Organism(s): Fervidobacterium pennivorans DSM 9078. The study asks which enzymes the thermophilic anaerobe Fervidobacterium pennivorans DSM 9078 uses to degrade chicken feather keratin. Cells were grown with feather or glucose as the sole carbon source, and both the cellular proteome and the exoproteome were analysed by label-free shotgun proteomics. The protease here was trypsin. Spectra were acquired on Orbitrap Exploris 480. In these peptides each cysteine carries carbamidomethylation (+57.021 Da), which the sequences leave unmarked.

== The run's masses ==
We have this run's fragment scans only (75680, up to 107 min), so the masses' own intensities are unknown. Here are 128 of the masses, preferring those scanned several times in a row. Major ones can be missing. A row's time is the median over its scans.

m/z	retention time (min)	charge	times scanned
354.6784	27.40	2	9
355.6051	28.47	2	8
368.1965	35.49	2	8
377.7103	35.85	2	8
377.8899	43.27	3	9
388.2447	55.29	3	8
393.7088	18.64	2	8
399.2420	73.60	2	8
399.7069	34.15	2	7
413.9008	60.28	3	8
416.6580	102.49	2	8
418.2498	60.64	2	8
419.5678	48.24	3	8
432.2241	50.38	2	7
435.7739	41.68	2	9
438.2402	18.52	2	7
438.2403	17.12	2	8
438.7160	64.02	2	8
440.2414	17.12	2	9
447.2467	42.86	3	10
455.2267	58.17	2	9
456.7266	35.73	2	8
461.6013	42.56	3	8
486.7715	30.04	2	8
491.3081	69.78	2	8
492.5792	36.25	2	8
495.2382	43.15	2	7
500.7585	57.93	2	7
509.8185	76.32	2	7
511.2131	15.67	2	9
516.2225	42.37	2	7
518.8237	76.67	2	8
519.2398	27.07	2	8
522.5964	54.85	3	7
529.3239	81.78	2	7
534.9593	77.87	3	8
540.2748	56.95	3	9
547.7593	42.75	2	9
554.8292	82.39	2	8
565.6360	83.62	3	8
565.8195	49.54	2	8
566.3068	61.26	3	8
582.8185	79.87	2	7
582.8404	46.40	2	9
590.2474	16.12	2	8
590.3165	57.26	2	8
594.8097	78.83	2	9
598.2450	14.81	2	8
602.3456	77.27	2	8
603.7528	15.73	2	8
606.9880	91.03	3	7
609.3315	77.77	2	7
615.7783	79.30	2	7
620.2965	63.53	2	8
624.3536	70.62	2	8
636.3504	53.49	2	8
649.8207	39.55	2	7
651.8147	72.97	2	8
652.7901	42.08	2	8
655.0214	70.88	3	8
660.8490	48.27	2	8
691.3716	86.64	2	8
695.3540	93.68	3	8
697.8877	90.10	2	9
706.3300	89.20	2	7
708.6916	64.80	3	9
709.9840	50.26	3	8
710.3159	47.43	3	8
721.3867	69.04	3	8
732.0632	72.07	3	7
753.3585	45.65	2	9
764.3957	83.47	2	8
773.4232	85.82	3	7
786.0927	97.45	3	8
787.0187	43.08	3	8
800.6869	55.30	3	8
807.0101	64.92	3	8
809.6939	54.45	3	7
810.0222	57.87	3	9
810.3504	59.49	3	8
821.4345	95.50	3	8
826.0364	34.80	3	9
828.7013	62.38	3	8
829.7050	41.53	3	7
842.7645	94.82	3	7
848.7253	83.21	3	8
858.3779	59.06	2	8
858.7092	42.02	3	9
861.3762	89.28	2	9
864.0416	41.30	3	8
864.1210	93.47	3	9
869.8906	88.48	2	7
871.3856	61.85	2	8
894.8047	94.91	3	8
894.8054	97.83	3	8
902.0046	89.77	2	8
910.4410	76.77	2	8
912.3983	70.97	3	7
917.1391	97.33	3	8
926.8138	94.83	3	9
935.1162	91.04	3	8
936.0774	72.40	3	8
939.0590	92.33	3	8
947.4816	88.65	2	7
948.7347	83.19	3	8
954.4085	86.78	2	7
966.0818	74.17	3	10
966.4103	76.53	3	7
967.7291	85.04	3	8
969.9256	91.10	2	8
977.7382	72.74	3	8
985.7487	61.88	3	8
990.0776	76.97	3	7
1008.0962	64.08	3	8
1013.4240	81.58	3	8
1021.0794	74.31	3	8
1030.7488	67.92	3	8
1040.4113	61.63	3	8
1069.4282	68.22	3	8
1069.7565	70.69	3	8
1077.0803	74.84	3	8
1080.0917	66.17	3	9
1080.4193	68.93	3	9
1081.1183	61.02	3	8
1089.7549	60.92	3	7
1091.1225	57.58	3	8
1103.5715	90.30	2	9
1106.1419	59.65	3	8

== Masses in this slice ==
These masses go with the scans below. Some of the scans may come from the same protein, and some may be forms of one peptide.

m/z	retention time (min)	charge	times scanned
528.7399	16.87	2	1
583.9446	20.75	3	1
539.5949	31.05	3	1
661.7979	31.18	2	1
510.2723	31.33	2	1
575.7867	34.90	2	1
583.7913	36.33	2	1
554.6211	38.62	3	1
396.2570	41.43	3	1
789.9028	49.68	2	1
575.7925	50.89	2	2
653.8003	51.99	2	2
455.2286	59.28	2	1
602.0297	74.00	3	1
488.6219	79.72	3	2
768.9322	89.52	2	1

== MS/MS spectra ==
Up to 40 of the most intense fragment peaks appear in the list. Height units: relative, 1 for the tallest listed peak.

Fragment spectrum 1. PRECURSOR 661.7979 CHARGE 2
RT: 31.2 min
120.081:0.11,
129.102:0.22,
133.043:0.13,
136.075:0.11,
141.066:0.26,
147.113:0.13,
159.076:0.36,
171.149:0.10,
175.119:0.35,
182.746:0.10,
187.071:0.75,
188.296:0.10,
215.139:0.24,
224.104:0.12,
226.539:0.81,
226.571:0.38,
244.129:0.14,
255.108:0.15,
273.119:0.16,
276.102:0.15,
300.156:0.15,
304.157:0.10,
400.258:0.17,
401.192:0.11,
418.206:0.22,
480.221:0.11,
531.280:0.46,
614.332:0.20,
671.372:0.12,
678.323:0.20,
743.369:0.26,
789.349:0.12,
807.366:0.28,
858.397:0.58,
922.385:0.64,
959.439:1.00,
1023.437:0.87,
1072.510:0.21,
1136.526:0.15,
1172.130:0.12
Fragment matches: 159.08 (a2), 175.12 (y1), 187.07 (b2), 215.14 (internal-IT), 300.16 (b3), 304.16 (y2), 418.21 (y3), 531.28 (y4), 678.32 (y5), 743.37 (y6-CH4SO), 789.35 (y6-H2O), 807.37 (y6), 858.40 (y7-CH4SO), 922.39 (y7), 959.44 (y8-CH4SO), 1023.44 (y8), 1136.53 (y9)
Call: GEITDEM(ox)LNER
ID confidence: very high
Protein: Beta-glucosidase-like glycosyl hydrolase (Ferpe_0440, H9UAN7)

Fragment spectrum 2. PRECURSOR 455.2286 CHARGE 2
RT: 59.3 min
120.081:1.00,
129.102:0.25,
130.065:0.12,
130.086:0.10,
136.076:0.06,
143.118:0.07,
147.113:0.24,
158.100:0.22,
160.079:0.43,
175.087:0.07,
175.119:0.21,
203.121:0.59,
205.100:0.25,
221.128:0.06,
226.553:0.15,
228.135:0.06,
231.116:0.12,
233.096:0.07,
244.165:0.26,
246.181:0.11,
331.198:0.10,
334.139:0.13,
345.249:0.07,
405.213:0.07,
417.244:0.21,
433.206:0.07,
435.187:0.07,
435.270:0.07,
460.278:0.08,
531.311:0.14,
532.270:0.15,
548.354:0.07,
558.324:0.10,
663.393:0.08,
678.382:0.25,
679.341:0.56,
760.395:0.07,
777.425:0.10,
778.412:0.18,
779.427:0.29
Fragment matches: 120.08 (immonium F), 175.12 (y1), 203.12 (a2), 231.12 (b2), 417.24 (y3), 532.27 (y4), 679.34 (y5), 760.40 (y6-H2O), 778.41 (y6)
Call: MVFDIER
ID confidence: very high
Protein: Beta-glucosidase-like glycosyl hydrolase (Ferpe_0440, H9UAN7)
Likely co-fragmented peptide: MTFADVVK [z=2] - 147.11 (y1), 233.10 (b2), 246.18 (y2), 345.25 (y3), 460.28 (y4), 531.31 (y5), 678.38 (y6), 779.43 (y7)

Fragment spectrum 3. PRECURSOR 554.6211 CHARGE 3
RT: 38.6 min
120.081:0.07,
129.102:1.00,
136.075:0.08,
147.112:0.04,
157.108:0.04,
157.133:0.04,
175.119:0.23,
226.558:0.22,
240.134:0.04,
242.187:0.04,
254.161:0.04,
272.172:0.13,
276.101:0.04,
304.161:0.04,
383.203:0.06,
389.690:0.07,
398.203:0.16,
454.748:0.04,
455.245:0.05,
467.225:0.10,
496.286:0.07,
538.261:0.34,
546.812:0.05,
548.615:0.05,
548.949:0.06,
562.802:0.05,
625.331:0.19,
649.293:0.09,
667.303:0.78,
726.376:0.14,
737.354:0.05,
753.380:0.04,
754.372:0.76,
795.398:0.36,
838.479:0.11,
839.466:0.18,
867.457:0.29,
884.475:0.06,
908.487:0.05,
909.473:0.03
Fragment matches: 136.08 (immonium Y), 157.11 (y1-H2O), 175.12 (y1), 240.13 (b4-NH3 2+), 242.19 (internal-IK), 254.16 (b2), 304.16 (y2), 383.20 (b3), 389.69 (y6-NH3 2+), 398.20 (y6 2+), 454.75 (y7 2+), 467.23 (y3), 496.29 (b4), 538.26 (y4), 548.62 (parent-H2O 3+), 548.95 (parent-NH3 3+), 562.80 (b9 2+), 625.33 (b5), 649.29 (y5-H2O), 667.30 (y5), 726.38 (a6), 753.38 (y12 2+), 754.37 (b6), 795.40 (y6), 839.47 (a7), 867.46 (b7), 908.49 (y7)
Call: RPEIEEIKEAYER
ID confidence: very high
Protein: Beta-glucosidase-like glycosyl hydrolase (Ferpe_0440, H9UAN7)

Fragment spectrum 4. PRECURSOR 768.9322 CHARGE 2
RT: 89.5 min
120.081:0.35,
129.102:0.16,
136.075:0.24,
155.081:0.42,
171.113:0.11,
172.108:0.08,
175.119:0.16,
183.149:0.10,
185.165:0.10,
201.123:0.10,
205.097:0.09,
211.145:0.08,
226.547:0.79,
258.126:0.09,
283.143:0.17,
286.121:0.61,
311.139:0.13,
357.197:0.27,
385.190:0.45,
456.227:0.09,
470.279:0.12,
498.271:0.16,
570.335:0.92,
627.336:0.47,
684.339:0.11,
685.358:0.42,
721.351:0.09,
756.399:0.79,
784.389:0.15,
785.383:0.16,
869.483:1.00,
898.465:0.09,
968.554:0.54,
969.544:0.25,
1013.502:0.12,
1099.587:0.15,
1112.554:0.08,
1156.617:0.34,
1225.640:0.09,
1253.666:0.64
Fragment matches: 155.08 (internal-PG), 171.11 (b2), 175.12 (y1), 183.15 (internal-IP-CO), 211.15 (internal-IP), 286.12 (internal-PGM), 385.19 (internal-PGMV), 498.27 (internal-PGMVL), 570.34 (y6), 627.34 (y13 2+), 685.36 (y7), 756.40 (y8), 869.48 (y9), 968.55 (y10), 1099.59 (y11), 1156.62 (y12), 1253.67 (y13)
Call: LGIPGMVLADGPAGLR
ID confidence: very high
Protein: Beta-glucosidase-like glycosyl hydrolase (Ferpe_0440, H9UAN7)

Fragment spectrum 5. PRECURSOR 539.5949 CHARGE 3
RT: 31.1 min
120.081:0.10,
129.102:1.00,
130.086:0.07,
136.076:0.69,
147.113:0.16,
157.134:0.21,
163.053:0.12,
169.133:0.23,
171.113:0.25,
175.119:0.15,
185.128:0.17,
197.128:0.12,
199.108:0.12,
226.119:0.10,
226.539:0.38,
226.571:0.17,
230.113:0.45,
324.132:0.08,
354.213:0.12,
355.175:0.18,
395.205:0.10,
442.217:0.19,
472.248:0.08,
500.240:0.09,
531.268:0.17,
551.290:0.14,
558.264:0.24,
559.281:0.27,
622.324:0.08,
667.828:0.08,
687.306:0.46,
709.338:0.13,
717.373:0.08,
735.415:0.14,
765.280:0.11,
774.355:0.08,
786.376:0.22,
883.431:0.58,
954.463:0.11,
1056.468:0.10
Fragment matches: 120.08 (immonium F), 136.08 (immonium Y), 171.11 (a2), 199.11 (b2), 230.11 (y2), 472.25 (y4), 500.24 (y8 2+), 559.28 (y5), 1056.47 (y9)
Call: TPSFKGYNYSNKPN
ID confidence: high
Protein: Beta-glucosidase-like glycosyl hydrolase (Ferpe_0440, H9UAN7)

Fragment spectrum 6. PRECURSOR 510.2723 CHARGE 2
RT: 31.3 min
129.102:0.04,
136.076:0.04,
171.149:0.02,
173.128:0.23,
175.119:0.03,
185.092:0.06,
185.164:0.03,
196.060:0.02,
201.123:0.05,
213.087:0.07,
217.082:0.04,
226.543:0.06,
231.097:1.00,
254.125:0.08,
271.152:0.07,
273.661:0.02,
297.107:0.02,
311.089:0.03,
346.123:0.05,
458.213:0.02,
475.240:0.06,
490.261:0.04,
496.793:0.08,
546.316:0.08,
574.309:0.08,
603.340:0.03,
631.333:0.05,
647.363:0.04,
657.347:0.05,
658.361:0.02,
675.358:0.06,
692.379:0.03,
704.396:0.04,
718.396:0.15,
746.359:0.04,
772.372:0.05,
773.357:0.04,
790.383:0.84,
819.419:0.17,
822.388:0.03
Fragment matches: 173.13 (a2), 175.12 (y1), 201.12 (b2), 490.26 (y4), 603.34 (y5), 704.40 (y6), 819.42 (y7)
Call: TVDTIVSER
ID confidence: high
Protein: Beta-glucosidase-like glycosyl hydrolase (Ferpe_0440, H9UAN7)

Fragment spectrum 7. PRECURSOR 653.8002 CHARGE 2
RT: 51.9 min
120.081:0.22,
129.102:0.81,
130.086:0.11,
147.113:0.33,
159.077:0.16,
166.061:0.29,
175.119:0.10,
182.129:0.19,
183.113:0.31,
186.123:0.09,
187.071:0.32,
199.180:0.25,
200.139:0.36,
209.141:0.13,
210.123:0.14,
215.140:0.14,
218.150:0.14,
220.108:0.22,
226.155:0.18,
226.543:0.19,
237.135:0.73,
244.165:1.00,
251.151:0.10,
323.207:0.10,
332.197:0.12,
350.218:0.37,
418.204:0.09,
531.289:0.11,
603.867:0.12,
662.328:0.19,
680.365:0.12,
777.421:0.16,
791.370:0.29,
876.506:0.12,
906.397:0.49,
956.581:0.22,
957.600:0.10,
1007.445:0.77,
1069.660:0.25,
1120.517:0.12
Compared with scan 1, this peptide measures about 16.00 Da lighter. Shared peaks include that scan's b2, y1, y3 and y4. Shifted by that mass: scan 1's y5 to 662.33, y6 to 791.37, y7 to 906.40, y8 to 1007.45.
Fragment matches: 159.08 (a2), 175.12 (y1), 187.07 (b2), 418.20 (y3), 531.29 (y4), 662.33 (y5), 791.37 (y6), 906.40 (y7), 1007.45 (y8)
Call: GEITDEMLNER
ID confidence: very high
Protein: Beta-glucosidase-like glycosyl hydrolase (Ferpe_0440, H9UAN7)

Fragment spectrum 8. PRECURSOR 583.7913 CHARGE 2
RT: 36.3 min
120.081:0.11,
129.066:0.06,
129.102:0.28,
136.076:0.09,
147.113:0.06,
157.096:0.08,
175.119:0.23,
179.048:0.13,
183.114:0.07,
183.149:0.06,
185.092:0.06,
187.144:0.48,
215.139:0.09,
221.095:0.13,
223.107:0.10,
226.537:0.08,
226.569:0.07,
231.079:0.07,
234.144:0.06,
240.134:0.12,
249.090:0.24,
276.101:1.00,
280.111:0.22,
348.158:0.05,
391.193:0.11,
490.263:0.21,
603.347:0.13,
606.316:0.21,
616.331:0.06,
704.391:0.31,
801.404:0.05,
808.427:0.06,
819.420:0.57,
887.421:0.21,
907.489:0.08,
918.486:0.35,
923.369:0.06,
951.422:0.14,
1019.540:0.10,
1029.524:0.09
Relative to scan 6, the neutral mass is about 147.04 Da heavier. Shared peaks include that scan's y1, y4, y5, y6 and y7. Moved by the same mass: scan 6's b2 to 348.16 (b3 here).
Fragment matches: 175.12 (y1), 185.09 (b2-CH4SO), 221.10 (a2), 231.08 (b2-H2O), 249.09 (b2), 348.16 (b3), 391.19 (y3), 490.26 (y4), 603.35 (y5), 704.39 (y6), 801.40 (y7-H2O), 819.42 (y7), 918.49 (y8), 1019.54 (y9)
Call: M(ox)TVDTIVSER
ID confidence: very high
Protein: Beta-glucosidase-like glycosyl hydrolase (Ferpe_0440, H9UAN7)

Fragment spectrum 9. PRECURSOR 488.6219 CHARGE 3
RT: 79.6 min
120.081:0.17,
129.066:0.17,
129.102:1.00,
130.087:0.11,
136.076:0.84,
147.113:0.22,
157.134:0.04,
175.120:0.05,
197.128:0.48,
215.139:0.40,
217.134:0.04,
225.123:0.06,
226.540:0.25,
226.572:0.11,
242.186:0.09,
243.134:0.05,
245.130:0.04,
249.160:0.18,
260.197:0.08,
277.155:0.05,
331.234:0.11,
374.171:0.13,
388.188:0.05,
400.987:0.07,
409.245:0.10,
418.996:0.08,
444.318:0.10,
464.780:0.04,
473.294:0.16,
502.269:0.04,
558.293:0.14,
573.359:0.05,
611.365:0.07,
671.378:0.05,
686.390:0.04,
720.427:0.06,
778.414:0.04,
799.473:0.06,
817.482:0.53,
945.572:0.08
Fragment matches: 120.08 (immonium F), 129.10 (y1-H2O), 130.09 (y1-NH3), 136.08 (immonium Y), 147.11 (y1), 215.14 (a2), 217.13 (internal-PF-CO), 225.12 (b2-H2O), 242.19 (y2-H2O), 243.13 (b2), 245.13 (internal-PF), 249.16 (internal-IY-CO), 260.20 (y2), 277.16 (internal-IY), 331.23 (y3), 374.17 (internal-PFE), 388.19 (b3-H2O), 409.25 (y7 2+), 444.32 (y4), 464.78 (y8-NH3 2+), 473.29 (y8 2+), 502.27 (internal-KPFE), 558.29 (internal-PFEIA), 573.36 (y5), 611.37 (y10 2+), 671.38 (internal-PFEIAI), 720.43 (y6), 799.47 (y7-H2O), 817.48 (y7), 945.57 (y8)
Call: EIYLKPFEIAIK
ID confidence: very high
Protein: Beta-glucosidase-like glycosyl hydrolase (Ferpe_0440, H9UAN7)

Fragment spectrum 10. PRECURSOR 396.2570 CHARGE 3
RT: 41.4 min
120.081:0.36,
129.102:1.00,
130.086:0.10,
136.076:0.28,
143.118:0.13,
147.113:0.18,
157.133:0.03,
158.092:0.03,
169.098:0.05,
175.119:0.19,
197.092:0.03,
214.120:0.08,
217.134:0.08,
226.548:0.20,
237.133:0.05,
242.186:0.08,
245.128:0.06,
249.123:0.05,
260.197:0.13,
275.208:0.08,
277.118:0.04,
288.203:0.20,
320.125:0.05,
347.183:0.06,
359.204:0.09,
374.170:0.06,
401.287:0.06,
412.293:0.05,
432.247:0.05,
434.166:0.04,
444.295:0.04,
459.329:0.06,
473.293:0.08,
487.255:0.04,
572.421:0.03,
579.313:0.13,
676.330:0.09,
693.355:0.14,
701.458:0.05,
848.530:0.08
Fragment matches: 120.08 (immonium F), 129.10 (y1-H2O), 130.09 (y1-NH3), 147.11 (y1), 242.19 (b2), 275.21 (y2), 374.17 (internal-PFE), 459.33 (y4), 473.29 (y8 2+), 487.26 (internal-PFEI), 572.42 (y5), 701.46 (y6), 848.53 (y7)
Call: LKPFEIAIKK
ID confidence: very high
Protein: Beta-glucosidase-like glycosyl hydrolase (Ferpe_0440, H9UAN7)

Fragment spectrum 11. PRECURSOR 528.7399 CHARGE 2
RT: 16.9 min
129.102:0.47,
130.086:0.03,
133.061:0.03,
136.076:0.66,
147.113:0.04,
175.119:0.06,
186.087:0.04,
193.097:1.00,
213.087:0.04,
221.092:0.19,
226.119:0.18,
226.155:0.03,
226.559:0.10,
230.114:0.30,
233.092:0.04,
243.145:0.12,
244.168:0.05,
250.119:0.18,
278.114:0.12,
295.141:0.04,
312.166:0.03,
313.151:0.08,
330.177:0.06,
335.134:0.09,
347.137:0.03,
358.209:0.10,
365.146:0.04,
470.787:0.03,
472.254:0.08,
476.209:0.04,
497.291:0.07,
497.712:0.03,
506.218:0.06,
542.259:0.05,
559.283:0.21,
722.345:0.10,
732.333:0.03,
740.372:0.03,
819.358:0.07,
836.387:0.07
Relative to scan 5, this peptide measures about 560.30 Da lighter. Shared peaks include that scan's y2, y4 and y5.
Fragment matches: 133.06 (y1), 136.08 (immonium Y), 193.10 (a2), 213.09 (y2-NH3), 221.09 (b2), 226.16 (internal-KP), 230.11 (y2), 243.15 (internal-NK), 250.12 (internal-YN-CO), 278.11 (internal-YN), 312.17 (internal-SNK-H2O), 330.18 (internal-SNK), 335.13 (b3), 347.14 (internal-NYS-H2O), 358.21 (y3), 365.15 (internal-NYS), 472.25 (y4), 542.26 (y5-NH3), 559.28 (y5), 722.35 (y6), 819.36 (y7-NH3), 836.39 (y7)
Call: GYNYSNKPN
ID confidence: very high
Protein: Beta-glucosidase-like glycosyl hydrolase (Ferpe_0440, H9UAN7)

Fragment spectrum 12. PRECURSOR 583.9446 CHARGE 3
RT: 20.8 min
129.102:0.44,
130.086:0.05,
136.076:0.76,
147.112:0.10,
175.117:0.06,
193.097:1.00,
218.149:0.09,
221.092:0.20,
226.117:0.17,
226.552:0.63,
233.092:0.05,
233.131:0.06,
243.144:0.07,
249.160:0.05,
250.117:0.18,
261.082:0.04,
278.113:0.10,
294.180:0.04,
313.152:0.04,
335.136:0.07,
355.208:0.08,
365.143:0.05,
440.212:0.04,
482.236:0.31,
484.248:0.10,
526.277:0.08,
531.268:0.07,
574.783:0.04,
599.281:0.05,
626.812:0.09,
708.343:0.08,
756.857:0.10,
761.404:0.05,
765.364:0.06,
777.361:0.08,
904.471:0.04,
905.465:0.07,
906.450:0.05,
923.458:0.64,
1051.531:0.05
Compared with scan 11, this peptide measures about 693.35 Da heavier. Recurring here: scan 11's b2 and b3. Shifted by that mass: that scan's y2 to 923.46 (y8 here).
Fragment matches: 129.10 (y1-H2O), 130.09 (y1-NH3), 136.08 (immonium Y), 147.11 (y1), 193.10 (a2), 218.15 (y2), 221.09 (b2), 243.14 (internal-NK), 250.12 (internal-YN-CO), 278.11 (internal-YN), 335.14 (b3), 355.21 (y3), 365.14 (internal-NYS), 440.21 (internal-PNLD), 484.25 (y4), 526.28 (y9 2+), 574.78 (y10-NH3 2+), 599.28 (y5), 626.81 (y11 2+), 708.34 (y12 2+), 756.86 (y13-NH3 2+), 765.36 (y13 2+), 905.47 (y8-H2O), 923.46 (y8)
Call: GYNYSNKPNLDEHAK
ID confidence: very high
Protein: Beta-glucosidase-like glycosyl hydrolase (Ferpe_0440, H9UAN7)

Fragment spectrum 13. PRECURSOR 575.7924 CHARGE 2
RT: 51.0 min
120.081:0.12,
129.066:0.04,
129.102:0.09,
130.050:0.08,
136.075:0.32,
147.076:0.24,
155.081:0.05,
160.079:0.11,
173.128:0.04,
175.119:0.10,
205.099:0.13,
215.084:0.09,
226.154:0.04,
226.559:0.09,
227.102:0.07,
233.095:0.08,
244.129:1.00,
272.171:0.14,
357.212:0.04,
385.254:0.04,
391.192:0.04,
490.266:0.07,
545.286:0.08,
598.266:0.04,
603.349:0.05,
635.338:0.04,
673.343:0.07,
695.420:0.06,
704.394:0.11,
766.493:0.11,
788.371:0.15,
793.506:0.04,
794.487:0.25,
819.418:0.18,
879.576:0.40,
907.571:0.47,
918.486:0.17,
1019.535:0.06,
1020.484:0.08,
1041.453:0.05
Against scan 8, this peptide measures about 16.00 Da lighter. Recurring here: scan 8's y1, y3, y4, y5, y6, y7, y8 and y9. Shifted by that mass: scan 8's b2 to 233.10.
Fragment matches: 175.12 (y1), 205.10 (a2), 215.08 (b2-H2O), 233.10 (b2), 391.19 (y3), 490.27 (y4), 603.35 (y5), 704.39 (y6), 819.42 (y7), 918.49 (y8), 1019.54 (y9)
Call: MTVDTIVSER
ID confidence: very high
Protein: Beta-glucosidase-like glycosyl hydrolase (Ferpe_0440, H9UAN7)

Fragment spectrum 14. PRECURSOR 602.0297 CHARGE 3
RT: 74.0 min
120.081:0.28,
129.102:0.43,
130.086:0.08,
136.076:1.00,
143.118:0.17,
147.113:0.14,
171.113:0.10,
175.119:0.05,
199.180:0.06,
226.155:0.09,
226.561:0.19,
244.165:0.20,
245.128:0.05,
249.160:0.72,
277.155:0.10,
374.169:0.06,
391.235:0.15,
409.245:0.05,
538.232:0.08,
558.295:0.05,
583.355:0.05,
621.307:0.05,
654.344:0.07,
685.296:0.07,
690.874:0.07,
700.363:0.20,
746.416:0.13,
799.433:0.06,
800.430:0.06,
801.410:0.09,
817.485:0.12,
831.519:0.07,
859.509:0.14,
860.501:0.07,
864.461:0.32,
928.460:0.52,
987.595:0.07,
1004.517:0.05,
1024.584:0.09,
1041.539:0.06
Relative to scan 9, this peptide measures about 340.22 Da heavier. Shared peaks include scan 9's y1, y7 and y7 2+. Shifted by that mass: that scan's b2 to 583.36 (b5 here).
Fragment matches: 120.08 (immonium F), 129.10 (y1-H2O), 130.09 (y1-NH3), 136.08 (immonium Y), 147.11 (y1), 374.17 (internal-PFE), 409.25 (y7 2+), 558.30 (internal-PFEIA), 583.36 (b5), 746.42 (b6), 817.49 (y7), 859.51 (b7), 987.60 (b8)
Call: ALREIYLKPFEIAIK
ID confidence: high
Protein: Beta-glucosidase-like glycosyl hydrolase (Ferpe_0440, H9UAN7)
Likely co-fragmented peptide: YLGGM(ox)YIFPK [z=2] - 244.17 (y2), 277.16 (b2), 391.24 (y3), 538.23 (b5), 928.46 (y8), 1041.54 (y9)

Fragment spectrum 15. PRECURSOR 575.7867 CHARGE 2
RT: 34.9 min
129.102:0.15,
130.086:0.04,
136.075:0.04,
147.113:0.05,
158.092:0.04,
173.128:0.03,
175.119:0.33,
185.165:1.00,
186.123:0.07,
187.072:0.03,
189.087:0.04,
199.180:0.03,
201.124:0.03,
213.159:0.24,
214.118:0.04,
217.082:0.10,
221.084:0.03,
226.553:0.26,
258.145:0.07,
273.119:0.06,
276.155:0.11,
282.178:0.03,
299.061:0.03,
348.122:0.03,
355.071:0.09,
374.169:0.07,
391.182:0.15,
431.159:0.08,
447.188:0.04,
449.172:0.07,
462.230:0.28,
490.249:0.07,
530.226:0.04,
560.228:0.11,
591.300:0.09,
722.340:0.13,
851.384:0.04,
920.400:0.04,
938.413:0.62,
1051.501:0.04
Fragment matches: 129.10 (y1-H2O), 130.09 (y1-NH3), 147.11 (y1), 173.13 (internal-IS-CO), 185.17 (a2), 189.09 (internal-SE-CO), 201.12 (internal-IS), 213.16 (b2), 217.08 (internal-SE), 258.15 (y2-H2O), 276.16 (y2), 282.18 (b3-H2O), 348.12 (internal-SEM), 391.18 (y3), 447.19 (internal-MTVD), 449.17 (internal-SEMT), 490.25 (y4), 591.30 (y5), 722.34 (y6), 851.38 (y7), 920.40 (y8-H2O), 938.41 (y8), 1051.50 (y9)
Call: VISEMTVDEK
ID confidence: very high
Protein: Beta-glucosidase-like glycosyl hydrolase (Ferpe_0440, H9UAN7)

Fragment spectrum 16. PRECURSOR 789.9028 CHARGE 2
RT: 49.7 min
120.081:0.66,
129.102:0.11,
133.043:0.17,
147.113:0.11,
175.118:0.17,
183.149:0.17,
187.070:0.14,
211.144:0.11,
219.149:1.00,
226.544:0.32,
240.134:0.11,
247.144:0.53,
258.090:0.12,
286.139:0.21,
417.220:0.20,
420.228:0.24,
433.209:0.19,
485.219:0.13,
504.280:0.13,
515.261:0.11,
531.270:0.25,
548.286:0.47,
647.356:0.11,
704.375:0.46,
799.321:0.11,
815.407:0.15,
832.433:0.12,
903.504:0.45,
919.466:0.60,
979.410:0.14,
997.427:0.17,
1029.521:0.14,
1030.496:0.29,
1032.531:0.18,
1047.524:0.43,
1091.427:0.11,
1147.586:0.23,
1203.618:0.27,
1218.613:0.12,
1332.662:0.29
Fragment matches: 120.08 (immonium F), 129.10 (y1-H2O), 133.04 (immonium C(cam)), 147.11 (y1), 187.07 (internal-EG), 219.15 (a2), 247.14 (b2), 286.14 (internal-VEG), 420.23 (y3), 433.21 (b4), 515.26 (y10-H2O 2+), 548.29 (y5), 647.36 (y6), 704.38 (y7), 815.41 (y8-NH3), 832.43 (y8), 919.47 (y9), 1029.52 (y10-H2O), 1030.50 (y10-NH3), 1047.52 (y10), 1203.62 (y12), 1332.66 (y13)
Call: FVEGVQSQGVGACLK
ID confidence: very high
Protein: Beta-glucosidase-like glycosyl hydrolase (Ferpe_0440, H9UAN7)

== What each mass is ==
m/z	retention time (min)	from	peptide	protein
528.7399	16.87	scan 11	GYNYSNKPN	Beta-glucosidase-like glycosyl hydrolase (H9UAN7)
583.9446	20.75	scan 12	GYNYSNKPNLDEHAK	Beta-glucosidase-like glycosyl hydrolase (H9UAN7)
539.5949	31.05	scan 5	TPSFKGYNYSNKPN	Beta-glucosidase-like glycosyl hydrolase (H9UAN7)
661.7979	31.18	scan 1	GEITDEM(ox)LNER	Beta-glucosidase-like glycosyl hydrolase (H9UAN7)
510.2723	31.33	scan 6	TVDTIVSER	Beta-glucosidase-like glycosyl hydrolase (H9UAN7)
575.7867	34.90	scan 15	VISEMTVDEK	Beta-glucosidase-like glycosyl hydrolase (H9UAN7)
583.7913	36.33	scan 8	M(ox)TVDTIVSER	Beta-glucosidase-like glycosyl hydrolase (H9UAN7)
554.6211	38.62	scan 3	RPEIEEIKEAYER	Beta-glucosidase-like glycosyl hydrolase (H9UAN7)
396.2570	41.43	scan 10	LKPFEIAIKK	Beta-glucosidase-like glycosyl hydrolase (H9UAN7)
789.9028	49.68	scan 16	FVEGVQSQGVGACLK	Beta-glucosidase-like glycosyl hydrolase (H9UAN7)
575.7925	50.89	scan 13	MTVDTIVSER	Beta-glucosidase-like glycosyl hydrolase (H9UAN7)
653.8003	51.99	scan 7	GEITDEMLNER	Beta-glucosidase-like glycosyl hydrolase (H9UAN7)
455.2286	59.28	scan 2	MVFDIER	Beta-glucosidase-like glycosyl hydrolase (H9UAN7)
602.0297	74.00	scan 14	ALREIYLKPFEIAIK	Beta-glucosidase-like glycosyl hydrolase (H9UAN7)
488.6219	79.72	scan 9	EIYLKPFEIAIK	Beta-glucosidase-like glycosyl hydrolase (H9UAN7)
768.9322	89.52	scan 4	LGIPGMVLADGPAGLR	Beta-glucosidase-like glycosyl hydrolase (H9UAN7)

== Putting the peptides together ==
- Scans 1, 2, 3, 4, 5, 6, 7, 8, 9, 10, 11, 12, 13, 14, 15 and 16: 14 peptides of Beta-glucosidase-like glycosyl hydrolase (Ferpe_0440, H9UAN7). These scans cover residues 1-17, 50-65, 150-164, 176-201, 274-297 and 308-327 of its 714 residues.